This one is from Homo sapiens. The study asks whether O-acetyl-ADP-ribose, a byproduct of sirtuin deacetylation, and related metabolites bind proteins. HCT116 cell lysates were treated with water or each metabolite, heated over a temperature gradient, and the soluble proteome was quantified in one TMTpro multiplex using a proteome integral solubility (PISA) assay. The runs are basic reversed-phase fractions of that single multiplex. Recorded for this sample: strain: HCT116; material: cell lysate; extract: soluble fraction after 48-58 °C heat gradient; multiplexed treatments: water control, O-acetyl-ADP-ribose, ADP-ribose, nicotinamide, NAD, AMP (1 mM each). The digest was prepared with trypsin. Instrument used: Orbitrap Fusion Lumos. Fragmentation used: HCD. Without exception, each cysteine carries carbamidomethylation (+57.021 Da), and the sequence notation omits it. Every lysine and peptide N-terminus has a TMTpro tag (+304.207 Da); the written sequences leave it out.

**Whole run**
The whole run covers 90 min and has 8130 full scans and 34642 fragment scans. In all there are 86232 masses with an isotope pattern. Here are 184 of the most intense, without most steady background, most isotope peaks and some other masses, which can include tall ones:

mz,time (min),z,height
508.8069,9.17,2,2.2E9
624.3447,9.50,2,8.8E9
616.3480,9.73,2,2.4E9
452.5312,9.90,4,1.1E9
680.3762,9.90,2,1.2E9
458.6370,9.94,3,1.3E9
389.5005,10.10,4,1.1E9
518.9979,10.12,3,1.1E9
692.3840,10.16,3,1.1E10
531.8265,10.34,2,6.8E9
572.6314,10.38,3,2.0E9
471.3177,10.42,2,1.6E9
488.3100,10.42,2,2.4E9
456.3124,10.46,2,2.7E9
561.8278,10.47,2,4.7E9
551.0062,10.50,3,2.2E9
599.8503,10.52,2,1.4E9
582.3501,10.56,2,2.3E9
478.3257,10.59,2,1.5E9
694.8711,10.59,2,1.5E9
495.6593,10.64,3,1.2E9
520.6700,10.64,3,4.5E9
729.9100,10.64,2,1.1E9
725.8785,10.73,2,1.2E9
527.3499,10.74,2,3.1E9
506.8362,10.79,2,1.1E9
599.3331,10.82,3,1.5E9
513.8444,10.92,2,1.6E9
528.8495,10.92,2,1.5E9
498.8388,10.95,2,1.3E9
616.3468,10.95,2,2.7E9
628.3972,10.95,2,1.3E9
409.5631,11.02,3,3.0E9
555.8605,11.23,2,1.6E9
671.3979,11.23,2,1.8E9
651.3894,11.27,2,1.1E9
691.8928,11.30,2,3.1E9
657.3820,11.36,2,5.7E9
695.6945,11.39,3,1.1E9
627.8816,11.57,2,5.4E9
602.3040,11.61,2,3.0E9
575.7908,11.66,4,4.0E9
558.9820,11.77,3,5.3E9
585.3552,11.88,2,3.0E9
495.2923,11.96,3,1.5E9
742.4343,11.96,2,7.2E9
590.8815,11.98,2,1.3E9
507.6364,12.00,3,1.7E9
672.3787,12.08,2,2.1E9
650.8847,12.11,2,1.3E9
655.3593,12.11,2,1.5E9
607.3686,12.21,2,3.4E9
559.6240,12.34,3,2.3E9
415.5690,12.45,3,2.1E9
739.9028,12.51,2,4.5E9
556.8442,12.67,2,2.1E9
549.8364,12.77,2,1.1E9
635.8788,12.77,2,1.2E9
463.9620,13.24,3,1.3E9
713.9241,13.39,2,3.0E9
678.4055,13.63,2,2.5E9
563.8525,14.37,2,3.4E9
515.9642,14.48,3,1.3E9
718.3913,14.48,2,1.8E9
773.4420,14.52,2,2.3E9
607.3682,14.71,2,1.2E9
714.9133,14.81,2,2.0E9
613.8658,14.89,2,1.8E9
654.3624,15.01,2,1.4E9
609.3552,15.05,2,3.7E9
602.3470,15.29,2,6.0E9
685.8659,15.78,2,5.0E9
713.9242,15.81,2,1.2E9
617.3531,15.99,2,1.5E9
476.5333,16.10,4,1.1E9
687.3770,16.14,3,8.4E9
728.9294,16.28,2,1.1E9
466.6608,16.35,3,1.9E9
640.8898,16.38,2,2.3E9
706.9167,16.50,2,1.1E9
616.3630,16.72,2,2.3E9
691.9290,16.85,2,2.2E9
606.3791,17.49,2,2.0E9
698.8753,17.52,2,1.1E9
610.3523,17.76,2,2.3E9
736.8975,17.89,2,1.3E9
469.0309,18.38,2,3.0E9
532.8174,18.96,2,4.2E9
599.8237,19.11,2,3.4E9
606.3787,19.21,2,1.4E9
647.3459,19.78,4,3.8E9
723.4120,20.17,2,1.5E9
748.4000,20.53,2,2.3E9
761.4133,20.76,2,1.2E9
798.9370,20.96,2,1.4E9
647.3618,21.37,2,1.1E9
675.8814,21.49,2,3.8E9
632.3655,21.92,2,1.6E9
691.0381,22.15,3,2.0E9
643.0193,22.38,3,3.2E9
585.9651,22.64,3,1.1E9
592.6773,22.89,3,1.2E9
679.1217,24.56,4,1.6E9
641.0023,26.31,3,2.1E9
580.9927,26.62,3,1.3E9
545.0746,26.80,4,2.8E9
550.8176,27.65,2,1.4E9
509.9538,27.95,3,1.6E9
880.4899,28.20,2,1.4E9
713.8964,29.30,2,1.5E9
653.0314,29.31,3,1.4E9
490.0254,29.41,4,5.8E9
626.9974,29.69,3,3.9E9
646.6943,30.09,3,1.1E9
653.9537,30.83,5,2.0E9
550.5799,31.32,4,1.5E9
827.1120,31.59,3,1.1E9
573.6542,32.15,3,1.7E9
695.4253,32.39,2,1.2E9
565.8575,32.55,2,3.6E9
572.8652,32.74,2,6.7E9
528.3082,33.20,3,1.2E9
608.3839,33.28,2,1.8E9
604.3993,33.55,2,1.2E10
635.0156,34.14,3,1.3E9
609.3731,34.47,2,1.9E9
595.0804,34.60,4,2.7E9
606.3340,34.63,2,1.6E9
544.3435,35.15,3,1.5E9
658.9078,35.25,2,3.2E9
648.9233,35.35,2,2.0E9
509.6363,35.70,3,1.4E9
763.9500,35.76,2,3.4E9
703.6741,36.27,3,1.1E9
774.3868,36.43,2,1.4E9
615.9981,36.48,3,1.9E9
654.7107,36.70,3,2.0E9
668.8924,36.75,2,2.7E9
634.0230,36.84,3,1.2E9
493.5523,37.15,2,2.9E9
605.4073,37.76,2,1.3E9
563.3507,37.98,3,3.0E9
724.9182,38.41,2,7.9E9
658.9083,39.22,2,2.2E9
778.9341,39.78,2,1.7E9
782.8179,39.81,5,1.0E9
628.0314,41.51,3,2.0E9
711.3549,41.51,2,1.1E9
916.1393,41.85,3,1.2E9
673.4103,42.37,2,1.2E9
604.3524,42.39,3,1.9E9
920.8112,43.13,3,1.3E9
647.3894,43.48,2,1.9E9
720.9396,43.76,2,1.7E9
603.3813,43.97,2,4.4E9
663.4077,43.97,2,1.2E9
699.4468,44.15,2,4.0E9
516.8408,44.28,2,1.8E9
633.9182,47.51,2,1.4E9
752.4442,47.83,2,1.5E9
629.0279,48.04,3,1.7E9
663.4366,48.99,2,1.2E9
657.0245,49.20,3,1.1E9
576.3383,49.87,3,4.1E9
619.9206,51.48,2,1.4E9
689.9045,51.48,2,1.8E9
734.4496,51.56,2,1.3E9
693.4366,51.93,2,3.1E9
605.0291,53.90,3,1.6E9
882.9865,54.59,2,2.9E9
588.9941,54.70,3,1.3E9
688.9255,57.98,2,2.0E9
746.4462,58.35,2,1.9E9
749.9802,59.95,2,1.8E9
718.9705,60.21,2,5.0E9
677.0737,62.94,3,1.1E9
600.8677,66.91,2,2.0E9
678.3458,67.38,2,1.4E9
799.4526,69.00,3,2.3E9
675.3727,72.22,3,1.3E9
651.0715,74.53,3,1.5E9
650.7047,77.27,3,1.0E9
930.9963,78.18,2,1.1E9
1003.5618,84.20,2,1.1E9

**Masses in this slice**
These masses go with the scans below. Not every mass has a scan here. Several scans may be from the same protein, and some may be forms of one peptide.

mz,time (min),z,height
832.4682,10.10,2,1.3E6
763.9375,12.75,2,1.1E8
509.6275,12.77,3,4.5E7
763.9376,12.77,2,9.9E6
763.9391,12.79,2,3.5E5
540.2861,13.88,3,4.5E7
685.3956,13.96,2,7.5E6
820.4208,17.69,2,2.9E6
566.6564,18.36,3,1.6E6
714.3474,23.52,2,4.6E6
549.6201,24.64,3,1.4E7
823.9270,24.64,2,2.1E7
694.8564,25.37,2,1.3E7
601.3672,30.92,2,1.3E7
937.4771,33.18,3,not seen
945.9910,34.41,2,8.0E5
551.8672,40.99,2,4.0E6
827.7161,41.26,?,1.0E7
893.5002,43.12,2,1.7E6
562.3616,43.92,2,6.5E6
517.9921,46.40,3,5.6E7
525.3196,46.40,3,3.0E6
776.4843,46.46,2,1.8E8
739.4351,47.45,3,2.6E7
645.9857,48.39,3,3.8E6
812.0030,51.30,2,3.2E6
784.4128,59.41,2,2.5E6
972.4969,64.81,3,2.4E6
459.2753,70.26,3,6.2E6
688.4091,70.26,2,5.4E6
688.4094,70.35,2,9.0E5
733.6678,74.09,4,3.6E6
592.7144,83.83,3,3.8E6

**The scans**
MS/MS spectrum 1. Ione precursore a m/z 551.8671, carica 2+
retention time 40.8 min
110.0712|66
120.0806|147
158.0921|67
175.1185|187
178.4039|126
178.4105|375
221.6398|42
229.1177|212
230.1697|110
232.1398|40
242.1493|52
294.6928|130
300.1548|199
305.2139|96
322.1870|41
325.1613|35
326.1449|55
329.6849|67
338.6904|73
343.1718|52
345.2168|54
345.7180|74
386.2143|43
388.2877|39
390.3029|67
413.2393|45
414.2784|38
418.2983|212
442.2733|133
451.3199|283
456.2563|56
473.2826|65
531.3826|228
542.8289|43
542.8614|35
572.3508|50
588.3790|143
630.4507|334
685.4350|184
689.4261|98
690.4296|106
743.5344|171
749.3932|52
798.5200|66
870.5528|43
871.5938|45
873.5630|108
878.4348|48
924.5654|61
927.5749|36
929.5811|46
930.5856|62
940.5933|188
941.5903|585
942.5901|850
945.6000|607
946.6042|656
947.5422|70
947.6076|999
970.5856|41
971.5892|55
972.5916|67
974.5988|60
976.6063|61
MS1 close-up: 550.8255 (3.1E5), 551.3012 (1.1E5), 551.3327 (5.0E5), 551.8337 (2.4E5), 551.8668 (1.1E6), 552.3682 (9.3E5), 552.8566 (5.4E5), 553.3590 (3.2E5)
What it could be: {"ILVLQGR": "99%"}
Protein: Nuclear pore complex protein Nup85 (NUP85, Q9BW27)
Annotated peaks: 630.4507: b3; 531.3826: b2; 418.2983: b1; 175.1185: y1; 685.4350: y6; 743.5344: b4; 305.2139: whole tag; 158.0921: y1-17; 390.3029: a1; 473.2826: y4; 456.2563: y4-17; 343.1718: y3-17; 572.3508: y5; 871.5938: b5; 232.1398: y2; 542.8614: precursor-18^2

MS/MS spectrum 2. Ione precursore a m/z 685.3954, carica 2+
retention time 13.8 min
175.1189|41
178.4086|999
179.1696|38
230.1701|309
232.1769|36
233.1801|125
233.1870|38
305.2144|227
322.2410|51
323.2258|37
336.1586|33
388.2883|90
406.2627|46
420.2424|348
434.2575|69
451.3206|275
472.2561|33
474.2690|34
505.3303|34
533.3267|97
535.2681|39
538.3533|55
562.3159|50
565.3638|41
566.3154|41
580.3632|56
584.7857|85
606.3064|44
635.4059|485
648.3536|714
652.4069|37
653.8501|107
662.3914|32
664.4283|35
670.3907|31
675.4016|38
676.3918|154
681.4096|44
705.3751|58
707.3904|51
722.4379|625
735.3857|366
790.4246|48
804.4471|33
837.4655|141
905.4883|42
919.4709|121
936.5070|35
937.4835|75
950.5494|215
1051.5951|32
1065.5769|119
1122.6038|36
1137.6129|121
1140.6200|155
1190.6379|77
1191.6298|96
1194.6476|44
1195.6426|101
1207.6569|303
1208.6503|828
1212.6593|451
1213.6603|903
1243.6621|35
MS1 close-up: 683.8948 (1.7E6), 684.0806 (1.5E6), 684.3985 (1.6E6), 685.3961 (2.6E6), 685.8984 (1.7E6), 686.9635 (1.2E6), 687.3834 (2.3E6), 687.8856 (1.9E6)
What it could be: {"DLDSPSK": "99%"}
Protein: Oxygen-dependent coproporphyrinogen-III oxidase, mitochondrial (CPOX, P36551)
Annotated peaks: 648.3536: b3; 722.4379: y4; 635.4059: y3; 735.3857: b4; 420.2424: b1; 451.3206: y1; 305.2144: whole tag; 950.5494: y6; 676.3918: precursor-18^2; 837.4655: y5; 919.4709: b6; 533.3267: b2; 538.3533: y2; 707.3904: a4; 505.3303: a2

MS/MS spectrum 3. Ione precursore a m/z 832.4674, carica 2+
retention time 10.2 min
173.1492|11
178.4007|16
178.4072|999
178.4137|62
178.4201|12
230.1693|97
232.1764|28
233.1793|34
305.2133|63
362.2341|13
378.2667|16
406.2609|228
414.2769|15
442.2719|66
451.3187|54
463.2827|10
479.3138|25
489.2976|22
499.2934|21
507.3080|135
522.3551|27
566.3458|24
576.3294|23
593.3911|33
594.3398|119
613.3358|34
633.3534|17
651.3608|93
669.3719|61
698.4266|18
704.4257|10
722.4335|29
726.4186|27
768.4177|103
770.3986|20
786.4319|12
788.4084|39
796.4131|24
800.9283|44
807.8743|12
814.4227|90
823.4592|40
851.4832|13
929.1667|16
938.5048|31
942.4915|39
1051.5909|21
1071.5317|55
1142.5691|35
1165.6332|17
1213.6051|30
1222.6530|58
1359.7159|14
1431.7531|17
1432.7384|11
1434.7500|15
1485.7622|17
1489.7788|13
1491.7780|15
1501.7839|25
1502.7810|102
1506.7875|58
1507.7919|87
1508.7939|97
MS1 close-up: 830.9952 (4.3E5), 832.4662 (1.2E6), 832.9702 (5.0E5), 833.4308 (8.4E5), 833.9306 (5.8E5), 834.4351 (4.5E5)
What it could be: {"HGNLSEEAAK": "99%"}
Protein: Oxygen-dependent coproporphyrinogen-III oxidase, mitochondrial (CPOX, P36551)
Annotated peaks: 442.2719: b1; 305.2133: whole tag; 1222.6530: y9; 1071.5317: b7; 451.3187: y1; 823.4592: precursor-18^2; 942.4915: b6; 1142.5691: b8; 613.3358: b3; 593.3911: y3; 938.5048: y6; 1213.6051: b9; 722.4335: y4; 522.3551: y2; 726.4186: b4; 1051.5909: y7; 499.2934: b2; 698.4266: a4; 1165.6332: y8; 414.2769: a1; 851.4832: y5; 704.4257: y4-18

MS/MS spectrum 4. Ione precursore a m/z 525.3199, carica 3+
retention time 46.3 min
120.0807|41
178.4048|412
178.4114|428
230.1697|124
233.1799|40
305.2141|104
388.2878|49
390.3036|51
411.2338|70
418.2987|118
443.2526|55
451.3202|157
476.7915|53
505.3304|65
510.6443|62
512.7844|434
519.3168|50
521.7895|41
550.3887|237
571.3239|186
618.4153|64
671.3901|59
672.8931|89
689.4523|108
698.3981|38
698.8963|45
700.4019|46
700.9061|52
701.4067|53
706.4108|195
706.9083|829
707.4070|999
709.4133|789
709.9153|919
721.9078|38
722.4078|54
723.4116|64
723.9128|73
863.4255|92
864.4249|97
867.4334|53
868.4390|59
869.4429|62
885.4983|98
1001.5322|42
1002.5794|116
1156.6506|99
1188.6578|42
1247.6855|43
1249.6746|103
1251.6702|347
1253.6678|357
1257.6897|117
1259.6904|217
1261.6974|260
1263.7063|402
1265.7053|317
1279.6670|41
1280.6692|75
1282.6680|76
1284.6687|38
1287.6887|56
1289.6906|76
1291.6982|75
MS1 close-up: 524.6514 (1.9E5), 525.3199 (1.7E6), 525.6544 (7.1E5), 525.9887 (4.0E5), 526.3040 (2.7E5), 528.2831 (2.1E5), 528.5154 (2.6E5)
What it could be: {"ISLAPTDVK + a sodium ion in place of a proton (+21.982 Da) (site open)": "40%"}
Protein: Ataxin-2-like protein (ATXN2L, Q8WWM7), if the peptide is right
Annotated peaks: 550.3887: y2; 451.3202: y1; 418.2987: b1; 689.4523: b4; 305.2141: whole tag; 1156.6506: y8; 885.4983: y5; 505.3304: b2; 618.4153: b3; 443.2526: y5^2; 390.3036: a1; 519.3168: precursor-18^3

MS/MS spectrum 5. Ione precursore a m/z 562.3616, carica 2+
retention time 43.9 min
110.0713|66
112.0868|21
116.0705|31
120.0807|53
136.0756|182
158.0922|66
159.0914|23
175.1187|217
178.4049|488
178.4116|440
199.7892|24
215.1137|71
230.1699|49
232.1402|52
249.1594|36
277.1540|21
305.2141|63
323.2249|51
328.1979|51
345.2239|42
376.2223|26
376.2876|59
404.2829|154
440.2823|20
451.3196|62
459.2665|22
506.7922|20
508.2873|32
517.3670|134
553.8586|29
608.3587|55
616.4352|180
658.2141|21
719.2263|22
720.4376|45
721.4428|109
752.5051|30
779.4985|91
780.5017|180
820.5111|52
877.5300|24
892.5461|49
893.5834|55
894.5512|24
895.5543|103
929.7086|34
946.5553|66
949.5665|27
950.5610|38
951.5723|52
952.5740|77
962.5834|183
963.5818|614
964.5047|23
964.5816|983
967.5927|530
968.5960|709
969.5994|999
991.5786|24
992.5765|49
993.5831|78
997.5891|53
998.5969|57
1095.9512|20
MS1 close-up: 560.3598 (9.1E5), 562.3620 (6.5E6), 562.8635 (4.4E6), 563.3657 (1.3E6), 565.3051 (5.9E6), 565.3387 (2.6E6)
What it could be: {"VIVYLGR": "99%"}
Protein: Protein furry homolog-like (FRYL, O94915)
Annotated peaks: 175.1187: y1; 136.0756: Imm-Y; 616.4352: b3; 404.2829: b1; 517.3670: b2; 779.4985: b4; 215.1137: y2-17; 158.0922: y1-17; 305.2141: whole tag; 376.2876: a1; 232.1402: y2; 328.1979: y3-17; 720.4376: y6; 345.2239: y3; 508.2873: y4; 112.0868: Imm-R-17

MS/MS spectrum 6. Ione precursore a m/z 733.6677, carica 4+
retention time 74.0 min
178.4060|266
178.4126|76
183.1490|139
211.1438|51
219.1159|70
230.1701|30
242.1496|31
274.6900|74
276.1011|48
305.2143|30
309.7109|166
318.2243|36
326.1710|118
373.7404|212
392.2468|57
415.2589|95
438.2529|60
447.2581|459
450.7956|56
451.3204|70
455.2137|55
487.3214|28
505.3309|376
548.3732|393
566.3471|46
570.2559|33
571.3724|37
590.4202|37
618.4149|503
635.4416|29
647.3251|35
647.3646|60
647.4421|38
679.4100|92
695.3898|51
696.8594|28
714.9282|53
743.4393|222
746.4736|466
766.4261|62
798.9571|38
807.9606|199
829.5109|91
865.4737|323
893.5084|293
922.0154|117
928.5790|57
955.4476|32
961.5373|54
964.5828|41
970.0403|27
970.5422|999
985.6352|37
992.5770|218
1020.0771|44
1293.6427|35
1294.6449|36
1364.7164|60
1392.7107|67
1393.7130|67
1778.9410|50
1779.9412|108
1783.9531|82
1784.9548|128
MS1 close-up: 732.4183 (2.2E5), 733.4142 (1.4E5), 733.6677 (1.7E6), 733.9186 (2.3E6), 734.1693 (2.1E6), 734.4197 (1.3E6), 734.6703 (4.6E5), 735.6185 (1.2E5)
What it could be: {"SLLQM(+15.99)VPLDEGASERPLQVPK": "99%"}
Protein: Inositol polyphosphate 5-phosphatase OCRL (OCRL, Q01968)
Annotated peaks: 970.5422: y15^2; 618.4149: b3; 746.4736: b4; 548.3732: y2; 505.3309: b2; 865.4737: y13^2; 893.5084: b5; 743.4393: y11^2; 992.5770: b6; 807.9606: y12^2; 183.1490: internal PL-28; 326.1710: internal PLD; 922.0154: y14^2; 679.4100: y9^2; 829.5109: b5-64; 274.6900: y2^2; 451.3204: y1; 647.3646: y15^3; 928.5790: b6-64; 392.2468: b1; 455.2137: internal PLDE; 961.5373: y15-18^2; 714.9282: y10^2; 211.1438: internal PL; 276.1011: internal QM(+15.99); 1020.0771: y16^2; 964.5828: a6; 798.9571: y12-18^2; 647.4421: y3; 590.4202: a3; 985.6352: y6; 571.3724: y7^2; 242.1496: internal LQ; 305.2143: whole tag; 487.3214: b2-18

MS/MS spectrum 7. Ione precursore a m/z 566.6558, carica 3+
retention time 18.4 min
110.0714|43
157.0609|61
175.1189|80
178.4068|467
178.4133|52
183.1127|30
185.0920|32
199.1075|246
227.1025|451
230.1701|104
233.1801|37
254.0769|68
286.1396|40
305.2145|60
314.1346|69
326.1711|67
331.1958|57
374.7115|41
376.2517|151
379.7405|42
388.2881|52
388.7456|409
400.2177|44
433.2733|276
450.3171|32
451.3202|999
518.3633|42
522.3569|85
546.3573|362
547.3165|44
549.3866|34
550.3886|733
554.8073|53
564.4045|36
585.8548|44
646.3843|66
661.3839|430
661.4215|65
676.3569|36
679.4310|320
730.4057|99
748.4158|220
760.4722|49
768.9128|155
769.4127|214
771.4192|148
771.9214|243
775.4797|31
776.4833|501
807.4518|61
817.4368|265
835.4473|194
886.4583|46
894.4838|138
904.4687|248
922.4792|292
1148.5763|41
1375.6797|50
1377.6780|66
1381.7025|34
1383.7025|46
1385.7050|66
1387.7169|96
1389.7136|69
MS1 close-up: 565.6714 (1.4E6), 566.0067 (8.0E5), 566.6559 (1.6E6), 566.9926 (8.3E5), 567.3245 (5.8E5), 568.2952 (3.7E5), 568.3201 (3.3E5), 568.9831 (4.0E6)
What it could be: {"AGIDSSSPEVK": "99%"}
Protein: Poly(rC)-binding protein 1 (PCBP1, Q15365)
Annotated peaks: 451.3202: y1; 550.3886: y2; 776.4833: y4; 227.1025: internal PE; 661.3839: b4; 388.7456: y4^2; 546.3573: b3; 679.4310: y3; 922.4792: b7; 433.2733: b2; 817.4368: b6-18; 904.4687: b7-18; 199.1075: internal PE-28; 748.4158: b5; 835.4473: b6; 376.2517: b1; 894.4838: a7; 730.4057: b5-18; 314.1346: internal SPE; 326.1711: internal PEV; 661.4215: y3-18; 807.4518: a6; 305.2145: whole tag; 379.7405: y4-18^2; 518.3633: a3; 1148.5763: b9; 286.1396: internal GID; 185.0920: internal SP

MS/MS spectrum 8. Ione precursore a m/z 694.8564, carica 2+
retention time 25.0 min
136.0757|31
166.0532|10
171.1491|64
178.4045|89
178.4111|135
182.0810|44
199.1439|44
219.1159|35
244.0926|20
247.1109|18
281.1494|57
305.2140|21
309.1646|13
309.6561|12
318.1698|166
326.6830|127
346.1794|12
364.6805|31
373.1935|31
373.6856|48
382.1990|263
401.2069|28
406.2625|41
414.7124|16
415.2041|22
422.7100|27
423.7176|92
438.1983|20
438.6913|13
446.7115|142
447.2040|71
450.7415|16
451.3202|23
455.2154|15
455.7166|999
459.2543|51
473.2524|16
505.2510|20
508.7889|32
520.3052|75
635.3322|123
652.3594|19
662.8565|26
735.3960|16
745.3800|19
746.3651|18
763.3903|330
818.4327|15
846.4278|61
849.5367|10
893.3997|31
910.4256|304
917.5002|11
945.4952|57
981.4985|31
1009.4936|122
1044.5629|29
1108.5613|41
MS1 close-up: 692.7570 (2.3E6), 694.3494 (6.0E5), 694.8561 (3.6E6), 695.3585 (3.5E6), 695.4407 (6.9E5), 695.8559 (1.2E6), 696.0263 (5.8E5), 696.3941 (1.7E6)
What it could be: {"TNDQM(+15.99)VVVY": "99%"}
Protein: 26S proteasome non-ATPase regulatory subunit 7 (PSMD7, P51665)
Annotated peaks: 763.3903: b4; 910.4256: b5; 635.3322: b3; 1009.4936: b6; 520.3052: b2; 846.4278: b5-64; 945.4952: b6-64; 281.1494: y2; 182.0810: y1; 1108.5613: b7; 406.2625: b1; 981.4985: a6; 136.0757: Imm-Y; 893.3997: b5-17; 1044.5629: b7-64; 662.8565: precursor-64^2; 305.2140: whole tag; 745.3800: b4-18; 746.3651: b4-17; 735.3960: a4; 346.1794: internal M(+15.99)VV

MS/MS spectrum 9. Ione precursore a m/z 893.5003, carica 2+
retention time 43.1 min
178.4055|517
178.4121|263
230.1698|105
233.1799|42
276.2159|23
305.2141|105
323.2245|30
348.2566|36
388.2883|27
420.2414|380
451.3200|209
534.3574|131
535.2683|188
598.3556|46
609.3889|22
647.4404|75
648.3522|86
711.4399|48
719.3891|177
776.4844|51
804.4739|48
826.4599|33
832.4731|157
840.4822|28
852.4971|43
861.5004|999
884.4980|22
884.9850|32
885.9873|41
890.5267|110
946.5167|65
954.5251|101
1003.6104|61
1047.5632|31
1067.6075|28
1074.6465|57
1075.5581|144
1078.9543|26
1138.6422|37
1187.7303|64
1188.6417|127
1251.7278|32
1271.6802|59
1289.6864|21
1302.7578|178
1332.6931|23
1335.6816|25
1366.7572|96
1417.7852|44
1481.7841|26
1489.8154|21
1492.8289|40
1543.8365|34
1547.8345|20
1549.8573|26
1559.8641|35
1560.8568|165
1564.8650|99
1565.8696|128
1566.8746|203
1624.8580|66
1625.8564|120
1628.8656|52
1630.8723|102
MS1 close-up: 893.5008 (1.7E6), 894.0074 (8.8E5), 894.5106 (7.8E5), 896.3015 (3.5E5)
What it could be: {"N(+0.98)DIAINELM(+15.99)K": "99%"}
Protein: 26S proteasome non-ATPase regulatory subunit 7 (PSMD7, P51665)
Annotated peaks: 861.5004: precursor-64^2; 420.2414: b1; 451.3200: y1; 535.2683: b2; 1302.7578: y9-64; 719.3891: b4; 832.4731: b5; 1075.5581: b7; 534.3574: y2-64; 1188.6417: b8; 890.5267: y5-64; 305.2141: whole tag; 954.5251: y5; 1366.7572: y9; 648.3522: b3; 647.4404: y3-64; 946.5167: b6; 1187.7303: y8-64; 1003.6104: y6-64; 1271.6802: b9-64; 1074.6465: y7-64; 776.4844: y4-64; 804.4739: a5; 711.4399: y3; 598.3556: y2; 1138.6422: y7; 884.9850: precursor-17^2; 1251.7278: y8; 1047.5632: a7; 840.4822: y4; 1067.6075: y6; 1335.6816: b9; 884.4980: precursor-18^2

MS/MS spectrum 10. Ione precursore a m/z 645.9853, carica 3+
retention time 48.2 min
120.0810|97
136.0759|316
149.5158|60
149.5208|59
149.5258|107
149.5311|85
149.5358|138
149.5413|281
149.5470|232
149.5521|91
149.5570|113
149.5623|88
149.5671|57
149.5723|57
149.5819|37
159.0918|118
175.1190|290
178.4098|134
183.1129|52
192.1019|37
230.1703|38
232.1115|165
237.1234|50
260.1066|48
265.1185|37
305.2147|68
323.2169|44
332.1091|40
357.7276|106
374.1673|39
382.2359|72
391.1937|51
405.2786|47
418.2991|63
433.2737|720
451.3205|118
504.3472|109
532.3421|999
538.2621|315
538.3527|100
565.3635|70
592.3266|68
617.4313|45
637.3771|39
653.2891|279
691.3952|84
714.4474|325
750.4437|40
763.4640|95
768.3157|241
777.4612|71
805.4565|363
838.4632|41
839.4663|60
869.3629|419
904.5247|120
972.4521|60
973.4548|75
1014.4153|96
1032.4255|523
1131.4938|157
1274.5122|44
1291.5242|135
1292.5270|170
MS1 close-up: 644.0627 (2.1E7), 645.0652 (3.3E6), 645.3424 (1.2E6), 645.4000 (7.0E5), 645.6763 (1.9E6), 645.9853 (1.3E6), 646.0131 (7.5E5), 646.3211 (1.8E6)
What it could be: {"QVICVYTDDFTDR": "99%"}
Protein: UPF0696 protein C11orf68 (C11orf68, Q9H3H3)
Annotated peaks: 532.3421: b2; 433.2737: b1; 1032.4255: y8; 869.3629: y7; 805.4565: b4; 136.0759: Imm-Y; 538.2621: y4; 175.1190: y1; 653.2891: y5; 768.3157: y6; 1292.5270: y10 13C; 232.1115: internal CV-28; 1131.4938: y9; 1291.5242: y10; 904.5247: b5; 504.3472: a2; 120.0810: Imm-F; 1014.4153: y8-18; 777.4612: a4; 305.2147: whole tag; 391.1937: y3; 237.1234: internal YT-28; 260.1066: internal CV; 405.2786: a1; 617.4313: a3; 332.1091: internal TDD; 374.1673: y3-17; 265.1185: internal YT

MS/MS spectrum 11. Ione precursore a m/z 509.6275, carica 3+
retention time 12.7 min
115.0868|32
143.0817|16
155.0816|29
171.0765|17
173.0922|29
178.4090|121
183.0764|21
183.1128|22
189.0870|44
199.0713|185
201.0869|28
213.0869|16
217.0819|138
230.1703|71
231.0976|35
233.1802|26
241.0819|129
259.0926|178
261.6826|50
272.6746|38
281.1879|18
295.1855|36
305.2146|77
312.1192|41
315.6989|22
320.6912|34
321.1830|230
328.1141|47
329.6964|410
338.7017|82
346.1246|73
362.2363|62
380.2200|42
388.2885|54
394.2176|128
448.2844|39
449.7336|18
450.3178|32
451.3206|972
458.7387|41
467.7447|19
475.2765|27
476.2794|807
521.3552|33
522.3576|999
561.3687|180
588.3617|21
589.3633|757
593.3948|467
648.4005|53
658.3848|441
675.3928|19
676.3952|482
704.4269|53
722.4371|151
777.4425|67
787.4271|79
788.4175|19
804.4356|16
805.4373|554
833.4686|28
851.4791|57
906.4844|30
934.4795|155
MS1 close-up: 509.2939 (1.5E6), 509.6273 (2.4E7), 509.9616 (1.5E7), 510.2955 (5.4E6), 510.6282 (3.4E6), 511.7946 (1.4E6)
Against scan 3, the neutral mass is about 137.06 Da lighter. Recurring here: scan 3's y1, y2, y3, y4 and y5. Moved by the same mass: that scan's b2 to 362.2363 (b1 here), b3 to 476.2794 (b2 here), b4 to 589.3633 (b3 here), b6 to 805.4373 (b5 here), b7 to 934.4795 (b6 here).
What it could be: {"GNLSEEAAK": "99%"}
Protein: Oxygen-dependent coproporphyrinogen-III oxidase, mitochondrial (CPOX, P36551)
Annotated peaks: 522.3576: y2; 451.3206: y1; 476.2794: b2; 589.3633: b3; 805.4373: b5; 676.3952: b4; 593.3948: y3; 658.3848: b4-18; 199.0713: internal SE-18; 561.3687: a3; 259.0926: internal EE; 934.4795: b6; 722.4371: y4; 217.0819: internal SE; 241.0819: internal EE-18; 787.4271: b5-18; 305.2146: whole tag; 346.1246: internal SEE; 777.4425: a5; 362.2363: b1; 851.4791: y5; 648.4005: a4; 704.4269: y4-18; 261.6826: y2^2; 328.1141: internal SEE-18; 189.0870: internal SE-28; 448.2844: a2; 231.0976: internal EE-28; 115.0868: internal AA-28; 906.4844: a6; 173.0922: internal EA-28; 833.4686: y5-18; 201.0869: internal EA; 183.0764: internal EA-18; 788.4175: b5-17; 143.0817: internal AA

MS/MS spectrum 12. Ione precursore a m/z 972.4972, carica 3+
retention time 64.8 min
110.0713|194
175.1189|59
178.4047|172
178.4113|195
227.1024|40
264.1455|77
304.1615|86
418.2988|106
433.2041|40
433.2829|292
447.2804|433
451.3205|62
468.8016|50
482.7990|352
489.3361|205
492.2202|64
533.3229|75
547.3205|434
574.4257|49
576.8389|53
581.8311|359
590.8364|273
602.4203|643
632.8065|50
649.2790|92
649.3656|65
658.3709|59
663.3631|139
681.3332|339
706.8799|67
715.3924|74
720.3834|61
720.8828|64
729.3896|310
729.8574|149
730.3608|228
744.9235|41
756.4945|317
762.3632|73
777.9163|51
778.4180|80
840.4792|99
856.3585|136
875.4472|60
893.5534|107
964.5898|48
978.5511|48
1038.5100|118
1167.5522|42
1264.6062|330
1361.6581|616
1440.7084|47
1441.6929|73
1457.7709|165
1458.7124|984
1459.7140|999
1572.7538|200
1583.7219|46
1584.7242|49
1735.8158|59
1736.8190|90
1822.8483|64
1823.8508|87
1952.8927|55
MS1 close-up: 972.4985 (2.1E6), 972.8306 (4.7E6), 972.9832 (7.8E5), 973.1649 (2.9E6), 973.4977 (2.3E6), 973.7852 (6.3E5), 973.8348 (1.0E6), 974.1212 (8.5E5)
What it could be: {"LALPGHAESYNPPPEYLLSEEER": "99%"}
Protein: Ribosome biogenesis protein BOP1 (BOP1, Q14137)
Annotated peaks: 1459.7140: y12 13C; 1458.7124: y12; 602.4203: b3; 1361.6581: y11; 547.3205: b8^2; 447.2804: b6^2; 581.8311: b9-18^2; 482.7990: b7^2; 681.3332: y11^2; 1264.6062: y10; 756.4945: b5; 729.3896: b11^2; 590.8364: b9^2; 730.3608: y12^2 13C; 489.3361: b2; 1572.7538: y13; 110.0713: Imm-H; 1457.7709: b11; 729.8574: y12^2; 663.3631: b10-18^2; 1038.5100: y8; 893.5534: b6; 418.2988: b1; 649.2790: y5; 1736.8190: y14 13C; 1823.8508: y15 13C; 304.1615: y2; 778.4180: b12^2 13C; 1441.6929: y12-17; 762.3632: y6; 720.8828: b11-17^2; 492.2202: internal PGHAE; 1822.8483: y15; 720.3834: b11-18^2; 875.4472: y7; 175.1189: y1; 1735.8158: y14; 777.9163: b12^2; 632.8065: y10^2; 574.4257: a3; 964.5898: b7; 1440.7084: y12-18; 1167.5522: y9; 227.1024: internal PE; 433.2041: y3

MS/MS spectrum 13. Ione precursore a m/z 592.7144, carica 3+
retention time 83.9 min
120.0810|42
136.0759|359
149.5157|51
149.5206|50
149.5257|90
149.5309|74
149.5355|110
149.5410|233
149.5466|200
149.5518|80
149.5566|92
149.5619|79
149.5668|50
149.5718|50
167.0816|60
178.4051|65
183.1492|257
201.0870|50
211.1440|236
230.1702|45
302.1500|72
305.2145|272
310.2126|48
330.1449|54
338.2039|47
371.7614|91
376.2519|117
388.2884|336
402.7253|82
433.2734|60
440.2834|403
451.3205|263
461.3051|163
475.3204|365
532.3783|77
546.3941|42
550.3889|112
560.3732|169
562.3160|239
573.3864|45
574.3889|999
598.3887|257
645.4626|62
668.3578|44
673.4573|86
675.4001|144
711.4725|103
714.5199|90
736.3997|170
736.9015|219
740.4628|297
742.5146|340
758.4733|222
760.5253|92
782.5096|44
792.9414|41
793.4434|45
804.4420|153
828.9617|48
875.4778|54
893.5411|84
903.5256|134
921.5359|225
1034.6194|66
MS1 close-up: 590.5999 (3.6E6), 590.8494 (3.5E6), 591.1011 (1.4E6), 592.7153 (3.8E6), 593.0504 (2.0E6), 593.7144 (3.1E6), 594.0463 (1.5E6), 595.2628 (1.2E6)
What it could be: no peptide assigned

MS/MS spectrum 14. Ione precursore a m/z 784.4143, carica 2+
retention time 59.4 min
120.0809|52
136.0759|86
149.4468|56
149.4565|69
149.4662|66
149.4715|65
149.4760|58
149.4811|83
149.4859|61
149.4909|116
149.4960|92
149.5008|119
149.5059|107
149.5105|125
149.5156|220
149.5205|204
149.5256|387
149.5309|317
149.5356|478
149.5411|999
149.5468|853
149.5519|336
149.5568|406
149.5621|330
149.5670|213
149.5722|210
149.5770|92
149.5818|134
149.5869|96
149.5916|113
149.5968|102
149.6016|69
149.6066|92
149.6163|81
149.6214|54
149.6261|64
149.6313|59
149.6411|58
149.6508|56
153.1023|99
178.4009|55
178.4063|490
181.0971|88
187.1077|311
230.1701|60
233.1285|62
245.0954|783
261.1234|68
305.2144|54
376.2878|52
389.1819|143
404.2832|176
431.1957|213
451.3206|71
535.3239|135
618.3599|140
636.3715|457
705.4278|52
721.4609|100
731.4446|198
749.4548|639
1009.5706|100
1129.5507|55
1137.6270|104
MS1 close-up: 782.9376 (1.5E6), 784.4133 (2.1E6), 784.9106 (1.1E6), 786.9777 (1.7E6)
What it could be: {"VMTIPYQPM(+15.99)PA": "98%"}
Protein: Poly(rC)-binding protein 1 (PCBP1, Q15365)
Annotated peaks: 749.4548: b4; 636.3715: b3; 187.1077: y2; 431.1957: y4; 731.4446: b4-18; 404.2832: b1; 389.1819: internal PYQ; 618.3599: b3-18; 535.3239: b2; 1137.6270: b7; 1009.5706: b6; 721.4609: a4; 136.0759: Imm-Y; 305.2144: whole tag; 376.2878: a1

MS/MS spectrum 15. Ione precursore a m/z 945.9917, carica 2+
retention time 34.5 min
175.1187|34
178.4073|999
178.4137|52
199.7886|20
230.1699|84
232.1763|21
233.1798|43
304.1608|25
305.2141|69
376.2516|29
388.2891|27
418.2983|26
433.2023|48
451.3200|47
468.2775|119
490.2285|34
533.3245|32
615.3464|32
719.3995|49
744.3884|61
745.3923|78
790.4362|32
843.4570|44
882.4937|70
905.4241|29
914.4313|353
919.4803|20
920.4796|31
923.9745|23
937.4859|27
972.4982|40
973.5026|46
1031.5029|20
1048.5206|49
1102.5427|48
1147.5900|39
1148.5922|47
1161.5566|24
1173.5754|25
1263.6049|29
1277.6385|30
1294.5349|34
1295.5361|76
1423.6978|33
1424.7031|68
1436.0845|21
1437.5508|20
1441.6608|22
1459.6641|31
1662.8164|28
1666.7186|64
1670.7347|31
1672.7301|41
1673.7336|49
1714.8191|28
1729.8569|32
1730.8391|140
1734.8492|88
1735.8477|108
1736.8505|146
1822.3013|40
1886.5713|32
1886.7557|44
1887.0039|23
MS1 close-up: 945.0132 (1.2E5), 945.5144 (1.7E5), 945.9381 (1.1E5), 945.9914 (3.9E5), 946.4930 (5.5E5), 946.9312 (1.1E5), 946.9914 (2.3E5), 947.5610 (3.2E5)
What it could be: {"YFEVEEAD(-18.01)GNK": "40%"}
Protein: Oxygen-dependent coproporphyrinogen-III oxidase, mitochondrial (CPOX, P36551), if the peptide is right
Annotated peaks: 468.2775: b1; 305.2141: whole tag; 744.3884: b3; 1048.5206: y7; 719.3995: y4; 1148.5922: y8 13C; 451.3200: y1; 973.5026: b5 13C; 843.4570: b4; 972.4982: b5; 1147.5900: y8; 1423.6978: y10; 615.3464: b2; 790.4362: y5; 919.4803: y6; 1031.5029: y7-17

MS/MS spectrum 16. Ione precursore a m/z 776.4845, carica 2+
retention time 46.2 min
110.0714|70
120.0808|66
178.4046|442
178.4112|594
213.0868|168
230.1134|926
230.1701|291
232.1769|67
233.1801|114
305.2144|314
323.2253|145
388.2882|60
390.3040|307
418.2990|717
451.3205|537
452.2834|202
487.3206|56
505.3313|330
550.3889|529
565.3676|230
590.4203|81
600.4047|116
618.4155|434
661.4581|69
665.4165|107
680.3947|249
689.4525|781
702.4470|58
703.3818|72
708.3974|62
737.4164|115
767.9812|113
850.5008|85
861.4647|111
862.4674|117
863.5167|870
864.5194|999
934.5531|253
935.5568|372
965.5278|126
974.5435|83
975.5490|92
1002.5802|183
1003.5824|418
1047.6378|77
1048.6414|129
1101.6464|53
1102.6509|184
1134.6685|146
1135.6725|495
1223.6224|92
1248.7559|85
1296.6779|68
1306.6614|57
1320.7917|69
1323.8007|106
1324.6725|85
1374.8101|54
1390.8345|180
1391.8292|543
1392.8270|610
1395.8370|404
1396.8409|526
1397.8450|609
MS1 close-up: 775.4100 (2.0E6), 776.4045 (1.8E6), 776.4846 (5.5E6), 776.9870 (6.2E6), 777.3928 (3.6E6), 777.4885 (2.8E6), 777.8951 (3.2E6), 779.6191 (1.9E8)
What it could be: {"ISLAPTDVK": "99%"}
Protein: Ataxin-2-like protein (ATXN2L, Q8WWM7)
Annotated peaks: 863.5167: y5; 689.4525: b4; 418.2990: b1; 451.3205: y1; 550.3889: y2; 618.4155: b3; 505.3313: b2; 305.2144: whole tag; 390.3040: a1; 934.5531: y6; 1002.5802: b7; 1134.6685: y8; 600.4047: b3-18; 665.4165: y3; 590.4203: a3; 1047.6378: y7; 661.4581: a4; 487.3206: b2-18; 1101.6464: b8

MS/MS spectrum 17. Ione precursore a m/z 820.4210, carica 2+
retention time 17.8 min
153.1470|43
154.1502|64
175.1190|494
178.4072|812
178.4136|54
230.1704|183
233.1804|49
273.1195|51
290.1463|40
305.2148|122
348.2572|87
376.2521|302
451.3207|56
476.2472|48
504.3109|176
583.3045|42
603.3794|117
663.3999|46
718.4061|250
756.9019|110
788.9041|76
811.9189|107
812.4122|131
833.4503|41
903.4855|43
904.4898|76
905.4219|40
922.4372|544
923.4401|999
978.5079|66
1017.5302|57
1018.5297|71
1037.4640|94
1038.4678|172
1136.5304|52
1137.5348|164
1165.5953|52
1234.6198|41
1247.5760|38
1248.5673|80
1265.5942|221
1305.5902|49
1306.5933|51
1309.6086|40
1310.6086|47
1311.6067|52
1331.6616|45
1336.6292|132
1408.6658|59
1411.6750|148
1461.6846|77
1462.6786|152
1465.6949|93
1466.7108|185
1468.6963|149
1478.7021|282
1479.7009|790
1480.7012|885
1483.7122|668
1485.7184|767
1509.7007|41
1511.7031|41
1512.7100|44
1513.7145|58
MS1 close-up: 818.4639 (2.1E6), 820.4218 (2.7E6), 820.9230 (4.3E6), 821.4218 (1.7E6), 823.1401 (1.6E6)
What it could be: {"AQVDGGANFSVDR": "99%"}
Protein: Oxygen-dependent coproporphyrinogen-III oxidase, mitochondrial (CPOX, P36551)
Annotated peaks: 922.4372: y9; 175.1190: y1; 376.2521: b1; 718.4061: b4; 504.3109: b2; 305.2148: whole tag; 603.3794: b3; 1037.4640: y10; 348.2572: a1; 1018.5297: b8 13C; 1017.5302: b8; 1136.5304: y11; 273.1195: y2-17; 476.2472: y4; 903.4855: b7; 290.1463: y2; 1247.5760: y12-17

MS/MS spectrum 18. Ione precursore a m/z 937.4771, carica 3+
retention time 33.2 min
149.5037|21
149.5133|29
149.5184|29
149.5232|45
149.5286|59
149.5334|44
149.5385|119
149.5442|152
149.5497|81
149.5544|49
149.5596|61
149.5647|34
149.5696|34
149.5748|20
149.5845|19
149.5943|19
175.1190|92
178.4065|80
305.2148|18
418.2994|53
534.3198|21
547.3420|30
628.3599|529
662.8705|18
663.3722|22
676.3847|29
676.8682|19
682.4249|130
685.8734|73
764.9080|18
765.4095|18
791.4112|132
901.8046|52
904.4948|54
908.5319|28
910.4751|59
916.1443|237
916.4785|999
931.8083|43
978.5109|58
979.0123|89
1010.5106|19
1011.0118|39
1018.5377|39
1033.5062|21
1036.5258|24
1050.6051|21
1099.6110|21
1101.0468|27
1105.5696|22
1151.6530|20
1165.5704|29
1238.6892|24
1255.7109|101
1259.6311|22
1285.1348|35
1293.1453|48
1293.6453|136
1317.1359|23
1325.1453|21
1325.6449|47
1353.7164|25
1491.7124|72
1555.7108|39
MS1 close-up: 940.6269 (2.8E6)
What it could be: {"LEEDINSSM(+15.99)TN(+0.98)STAASRPPVTLR": "99%"}
Protein: Poly(rC)-binding protein 1 (PCBP1, Q15365)
Annotated peaks: 628.3599: y12^2; 916.1443: precursor-64^3; 791.4112: b4; 682.4249: y6; 1255.7109: y12; 175.1190: y1; 979.0123: y19-64^2 13C; 685.8734: y13^2; 1491.7124: b11-64; 978.5109: y19-64^2; 904.4948: b5; 418.2994: b1; 931.8083: precursor-17^3; 1011.0118: y19^2 13C; 1018.5377: b6; 1555.7108: b11; 547.3420: b2; 676.3847: b3; 908.5319: y8-17; 1353.7164: y13-17; 1238.6892: y12-17; 1105.5696: b7; 534.3198: y10^2; 1050.6051: y10-17; 1151.6530: y11-17; 676.8682: y13-18^2; 1010.5106: y19^2; 305.2148: whole tag

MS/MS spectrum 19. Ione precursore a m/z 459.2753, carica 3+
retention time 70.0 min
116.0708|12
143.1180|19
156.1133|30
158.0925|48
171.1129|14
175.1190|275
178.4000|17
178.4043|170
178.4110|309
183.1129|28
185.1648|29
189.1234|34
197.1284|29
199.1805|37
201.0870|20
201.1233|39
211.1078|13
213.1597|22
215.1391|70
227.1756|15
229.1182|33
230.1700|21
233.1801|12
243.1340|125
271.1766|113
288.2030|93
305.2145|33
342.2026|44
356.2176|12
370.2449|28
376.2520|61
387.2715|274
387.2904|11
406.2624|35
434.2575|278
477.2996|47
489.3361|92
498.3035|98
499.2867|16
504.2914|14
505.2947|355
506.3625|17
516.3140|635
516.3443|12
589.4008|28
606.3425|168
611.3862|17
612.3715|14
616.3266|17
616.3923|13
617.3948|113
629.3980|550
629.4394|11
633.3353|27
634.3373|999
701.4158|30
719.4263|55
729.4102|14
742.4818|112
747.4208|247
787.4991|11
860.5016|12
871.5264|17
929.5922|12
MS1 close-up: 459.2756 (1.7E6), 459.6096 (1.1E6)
What it could be: {"EAEILEVLR": "99%"}
Protein: Oxygen-dependent coproporphyrinogen-III oxidase, mitochondrial (CPOX, P36551)
Annotated peaks: 634.3373: b3; 516.3140: y4; 629.3980: y5; 505.2947: b2; 434.2575: b1; 175.1190: y1; 387.2715: y3; 747.4208: b4; 606.3425: a3; 243.1340: internal EI; 271.1766: y2-17; 742.4818: y6; 498.3035: y4-18; 288.2030: y2; 215.1391: internal EI-28; 719.4263: a4; 158.0925: y1-17; 477.2996: a2; 342.2026: internal LEV; 201.1233: internal EV-28; 199.1805: internal IL-28; 406.2624: a1; 229.1182: internal EV; 305.2145: whole tag; 185.1648: internal VL-28; 370.2449: y3-17; 213.1597: internal VL; 201.0870: internal AE; 871.5264: y7; 611.3862: y5-18; 616.3266: b3-18; 499.2867: y4-17; 227.1756: internal IL; 612.3715: y5-17; 729.4102: b4-18; 211.1078: internal EV-18; 356.2176: internal EIL; 860.5016: b5

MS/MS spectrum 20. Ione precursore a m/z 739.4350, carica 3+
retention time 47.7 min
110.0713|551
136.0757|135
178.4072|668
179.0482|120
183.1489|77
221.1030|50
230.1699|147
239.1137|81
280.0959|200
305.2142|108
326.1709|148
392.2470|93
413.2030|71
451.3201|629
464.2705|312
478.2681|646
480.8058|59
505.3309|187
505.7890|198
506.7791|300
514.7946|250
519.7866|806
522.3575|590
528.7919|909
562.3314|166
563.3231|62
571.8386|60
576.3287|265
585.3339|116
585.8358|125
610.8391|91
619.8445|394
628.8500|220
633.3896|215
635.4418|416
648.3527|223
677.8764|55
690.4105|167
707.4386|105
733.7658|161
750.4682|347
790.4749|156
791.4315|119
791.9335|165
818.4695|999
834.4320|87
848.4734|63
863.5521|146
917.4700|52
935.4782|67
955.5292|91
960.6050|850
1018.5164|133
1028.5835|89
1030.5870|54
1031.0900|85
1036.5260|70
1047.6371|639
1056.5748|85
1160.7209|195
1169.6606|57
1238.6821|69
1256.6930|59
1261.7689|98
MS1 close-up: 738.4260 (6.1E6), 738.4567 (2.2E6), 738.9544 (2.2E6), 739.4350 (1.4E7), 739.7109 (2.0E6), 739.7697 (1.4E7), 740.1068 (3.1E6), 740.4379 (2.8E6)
What it could be: {"SIQGQHTISPLDLAK": "99%"}
Protein: Poly(rC)-binding protein 1 (PCBP1, Q15365)
Annotated peaks: 818.4695: b5; 528.7919: b7^2; 960.6050: y6; 519.7866: b7-18^2; 478.2681: b6^2; 1047.6371: y7; 451.3201: y1; 522.3575: y2; 110.0713: Imm-H; 635.4418: y3; 619.8445: b9-18^2; 750.4682: y4; 576.3287: b8-18^2; 628.8500: b9^2; 633.3896: b3; 1160.7209: y8; 505.3309: b2; 690.4105: b4; 791.9335: b12^2 13C; 733.7658: precursor-17^3; 790.4749: a5; 326.1709: internal PLD; 863.5521: y5; 585.8358: b8^2 13C; 791.4315: b12^2; 585.3339: b8^2; 305.2142: whole tag; 1261.7689: y9; 392.2470: b1; 955.5292: b6; 1028.5835: a7; 1056.5748: b7; 239.1137: internal HT; 413.2030: internal SPLD; 1238.6821: b9-18; 1256.6930: b9; 480.8058: y6^2; 1169.6606: b8; 221.1030: internal HT-18

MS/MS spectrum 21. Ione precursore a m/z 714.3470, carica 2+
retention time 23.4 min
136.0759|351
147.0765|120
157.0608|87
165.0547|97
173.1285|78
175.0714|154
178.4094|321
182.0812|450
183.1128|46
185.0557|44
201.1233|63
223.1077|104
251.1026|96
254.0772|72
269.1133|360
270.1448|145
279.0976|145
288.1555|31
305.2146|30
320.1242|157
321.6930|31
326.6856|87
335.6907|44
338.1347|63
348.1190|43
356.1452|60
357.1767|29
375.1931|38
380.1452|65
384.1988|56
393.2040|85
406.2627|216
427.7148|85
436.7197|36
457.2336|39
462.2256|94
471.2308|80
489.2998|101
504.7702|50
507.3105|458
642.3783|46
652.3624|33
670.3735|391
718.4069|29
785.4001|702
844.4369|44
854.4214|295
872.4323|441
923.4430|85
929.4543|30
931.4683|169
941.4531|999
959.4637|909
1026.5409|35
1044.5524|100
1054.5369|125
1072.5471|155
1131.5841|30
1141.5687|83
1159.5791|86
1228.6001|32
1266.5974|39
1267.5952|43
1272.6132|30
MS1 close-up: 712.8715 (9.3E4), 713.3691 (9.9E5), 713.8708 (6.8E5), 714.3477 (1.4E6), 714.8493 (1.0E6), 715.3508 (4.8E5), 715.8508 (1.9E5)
What it could be: {"TTYDSSLSSY": "99%"}
Protein: Ataxin-2-like protein (ATXN2L, Q8WWM7)
Annotated peaks: 941.4531: b6-18; 959.4637: b6; 785.4001: b4; 507.3105: b2; 182.0812: y1; 872.4323: b5; 670.3735: b3; 269.1133: y2; 136.0759: Imm-Y; 854.4214: b5-18; 406.2627: b1; 931.4683: a6; 1072.5471: b7; 175.0714: internal SS; 270.1448: internal SSL-18; 279.0976: internal YD; 1054.5369: b7-18; 147.0765: internal SS-28; 489.2998: b2-18; 1044.5524: a7; 251.1026: y2-18; 157.0608: internal SS-18; 1159.5791: b8; 1141.5687: b8-18; 173.1285: internal SL-28; 380.1452: internal TYD; 338.1347: y3-18; 201.1233: internal SL; 356.1452: y3; 183.1128: internal SL-18; 642.3783: a3; 844.4369: a5; 652.3624: b3-18; 1228.6001: b9-18; 288.1555: internal SSL; 305.2146: whole tag; 1131.5841: a8

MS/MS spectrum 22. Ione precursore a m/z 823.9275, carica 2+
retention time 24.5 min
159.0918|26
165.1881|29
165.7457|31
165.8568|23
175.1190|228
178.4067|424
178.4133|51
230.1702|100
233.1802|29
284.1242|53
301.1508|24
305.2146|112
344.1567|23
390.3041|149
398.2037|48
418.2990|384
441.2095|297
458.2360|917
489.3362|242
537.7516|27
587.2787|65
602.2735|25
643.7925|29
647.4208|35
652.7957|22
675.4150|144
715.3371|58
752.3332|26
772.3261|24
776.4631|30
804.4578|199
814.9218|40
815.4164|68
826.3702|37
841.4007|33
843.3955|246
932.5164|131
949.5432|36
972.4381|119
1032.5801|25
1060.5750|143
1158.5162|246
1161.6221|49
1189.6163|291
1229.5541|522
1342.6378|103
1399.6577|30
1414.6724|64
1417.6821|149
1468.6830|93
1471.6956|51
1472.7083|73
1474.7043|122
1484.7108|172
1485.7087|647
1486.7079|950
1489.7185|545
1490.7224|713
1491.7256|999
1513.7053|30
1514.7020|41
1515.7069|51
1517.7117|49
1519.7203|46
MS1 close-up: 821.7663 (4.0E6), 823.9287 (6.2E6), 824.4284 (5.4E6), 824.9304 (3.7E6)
What it could be: {"LAWEQQEPGER": "99%"}
Protein: Ribosome biogenesis protein BOP1 (BOP1, Q14137)
Annotated peaks: 458.2360: y4; 1229.5541: y10; 418.2990: b1; 441.2095: y4-17; 1189.6163: b7; 843.3955: y7; 1158.5162: y9; 489.3362: b2; 175.1190: y1; 804.4578: b4; 390.3041: a1; 675.4150: b3; 1060.5750: b6; 932.5164: b5; 972.4381: y8; 305.2146: whole tag; 815.4164: precursor-17^2; 587.2787: y5; 715.3371: y6; 284.1242: internal EPG; 1161.6221: a7; 814.9218: precursor-18^2; 826.3702: y7-17; 647.4208: a3; 776.4631: a4; 159.0918: Imm-W; 1032.5801: a6; 344.1567: y3-17

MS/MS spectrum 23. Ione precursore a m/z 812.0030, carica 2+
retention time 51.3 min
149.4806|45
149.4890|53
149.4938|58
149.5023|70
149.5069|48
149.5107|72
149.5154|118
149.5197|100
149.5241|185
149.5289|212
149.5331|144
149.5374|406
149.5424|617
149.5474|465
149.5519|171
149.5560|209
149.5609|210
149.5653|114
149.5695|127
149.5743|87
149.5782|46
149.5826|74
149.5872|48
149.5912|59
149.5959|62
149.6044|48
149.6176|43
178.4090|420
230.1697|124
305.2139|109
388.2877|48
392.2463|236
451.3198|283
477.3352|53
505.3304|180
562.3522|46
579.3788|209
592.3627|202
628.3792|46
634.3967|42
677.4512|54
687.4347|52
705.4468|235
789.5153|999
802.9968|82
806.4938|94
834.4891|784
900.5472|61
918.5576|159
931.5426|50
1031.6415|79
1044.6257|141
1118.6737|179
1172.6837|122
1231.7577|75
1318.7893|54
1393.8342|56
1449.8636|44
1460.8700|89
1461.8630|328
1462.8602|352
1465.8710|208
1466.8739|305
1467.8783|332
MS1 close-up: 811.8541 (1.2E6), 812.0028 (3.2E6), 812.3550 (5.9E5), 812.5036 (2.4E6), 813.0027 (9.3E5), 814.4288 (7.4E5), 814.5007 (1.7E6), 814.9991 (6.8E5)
What it could be: {"SISLEPLQK": "99%"}
Protein: Ribosomal biogenesis factor (RBIS, Q8N0T1)
Annotated peaks: 789.5153: y4; 834.4891: b5; 451.3198: y1; 392.2463: b1; 705.4468: b4; 579.3788: y2; 592.3627: b3; 505.3304: b2; 1118.6737: y7; 918.5576: y5; 1044.6257: b7; 1172.6837: b8; 305.2139: whole tag; 806.4938: a5; 802.9968: precursor-18^2; 1031.6415: y6; 1231.7577: y8; 900.5472: y5-18; 677.4512: a4; 477.3352: a2; 687.4347: b4-18; 931.5426: b6; 562.3522: y2-17

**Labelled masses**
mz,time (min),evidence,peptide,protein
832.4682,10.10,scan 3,HGNLSEEAAK,CPOX
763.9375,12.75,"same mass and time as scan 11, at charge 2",GNLSEEAAK,CPOX
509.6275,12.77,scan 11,GNLSEEAAK,CPOX
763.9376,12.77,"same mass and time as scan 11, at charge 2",GNLSEEAAK,CPOX
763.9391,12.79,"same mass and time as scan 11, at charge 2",GNLSEEAAK,CPOX
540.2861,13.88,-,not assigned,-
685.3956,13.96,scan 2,DLDSPSK,CPOX
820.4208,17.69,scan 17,AQVDGGANFSVDR,CPOX
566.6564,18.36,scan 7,AGIDSSSPEVK,PCBP1
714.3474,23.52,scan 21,TTYDSSLSSY,ATXN2L
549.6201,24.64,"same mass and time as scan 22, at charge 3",LAWEQQEPGER,BOP1
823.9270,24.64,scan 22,LAWEQQEPGER,BOP1
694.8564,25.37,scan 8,TNDQM(+15.99)VVVY,PSMD7
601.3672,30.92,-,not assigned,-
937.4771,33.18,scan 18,LEEDINSSM(+15.99)TN(+0.98)STAASRPPVTLR,PCBP1
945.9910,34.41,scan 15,YFEVEEAD(-18.01)GNK (only a guess),"CPOX, if the peptide is right"
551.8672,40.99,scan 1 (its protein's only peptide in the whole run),ILVLQGR,NUP85 (rests on one peptide)
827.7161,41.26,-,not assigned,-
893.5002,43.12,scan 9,N(+0.98)DIAINELM(+15.99)K,PSMD7
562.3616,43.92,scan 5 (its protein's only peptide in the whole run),VIVYLGR,FRYL (rests on one peptide)
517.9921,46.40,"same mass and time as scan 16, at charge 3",ISLAPTDVK,ATXN2L
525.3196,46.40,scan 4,ISLAPTDVK with a sodium ion in place of a proton (+21.982 Da) (unlocalised) (only a guess),"ATXN2L, if the peptide is right"
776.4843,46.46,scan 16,ISLAPTDVK,ATXN2L
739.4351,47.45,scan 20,SIQGQHTISPLDLAK,PCBP1
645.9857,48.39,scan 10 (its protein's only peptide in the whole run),QVICVYTDDFTDR,C11orf68 (rests on one peptide)
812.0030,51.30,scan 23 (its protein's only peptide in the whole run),SISLEPLQK,RBIS (rests on one peptide)
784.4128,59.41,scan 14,VMTIPYQPM(+15.99)PA,PCBP1
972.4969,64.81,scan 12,LALPGHAESYNPPPEYLLSEEER,BOP1
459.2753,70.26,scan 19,EAEILEVLR,CPOX
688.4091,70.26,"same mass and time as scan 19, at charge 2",EAEILEVLR,CPOX
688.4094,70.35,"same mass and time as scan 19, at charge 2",EAEILEVLR,CPOX
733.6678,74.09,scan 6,SLLQM(+15.99)VPLDEGASERPLQVPK,OCRL
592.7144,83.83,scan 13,not assigned,-

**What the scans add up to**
- Scans 2, 3, 11, 17 and 19: 5 peptides of Oxygen-dependent coproporphyrinogen-III oxidase, mitochondrial (CPOX, P36551). These scans cover residues 168-180, 211-220, 341-347 and 439-447 of its 454 residues. Scan 15 may belong here too.
- Scans 7, 14, 18 and 20: 4 peptides of Poly(rC)-binding protein 1 (PCBP1, Q15365). These scans cover residues 79-101, 178-188, 223-237 and 258-268 of its 356 residues.
- Scans 8 and 9: 2 peptides of 26S proteasome non-ATPase regulatory subunit 7 (PSMD7, P51665). These scans cover residues 104-113 and 253-261 of its 324 residues.
- Scans 12 and 22: 2 peptides of Ribosome biogenesis protein BOP1 (BOP1, Q14137). These scans cover residues 305-338 of its 746 residues.
- Scans 16 and 21: 2 peptides of Ataxin-2-like protein (ATXN2L, Q8WWM7). These scans cover residues 268-277 and 499-507 of its 1075 residues. Scan 4 may belong here too.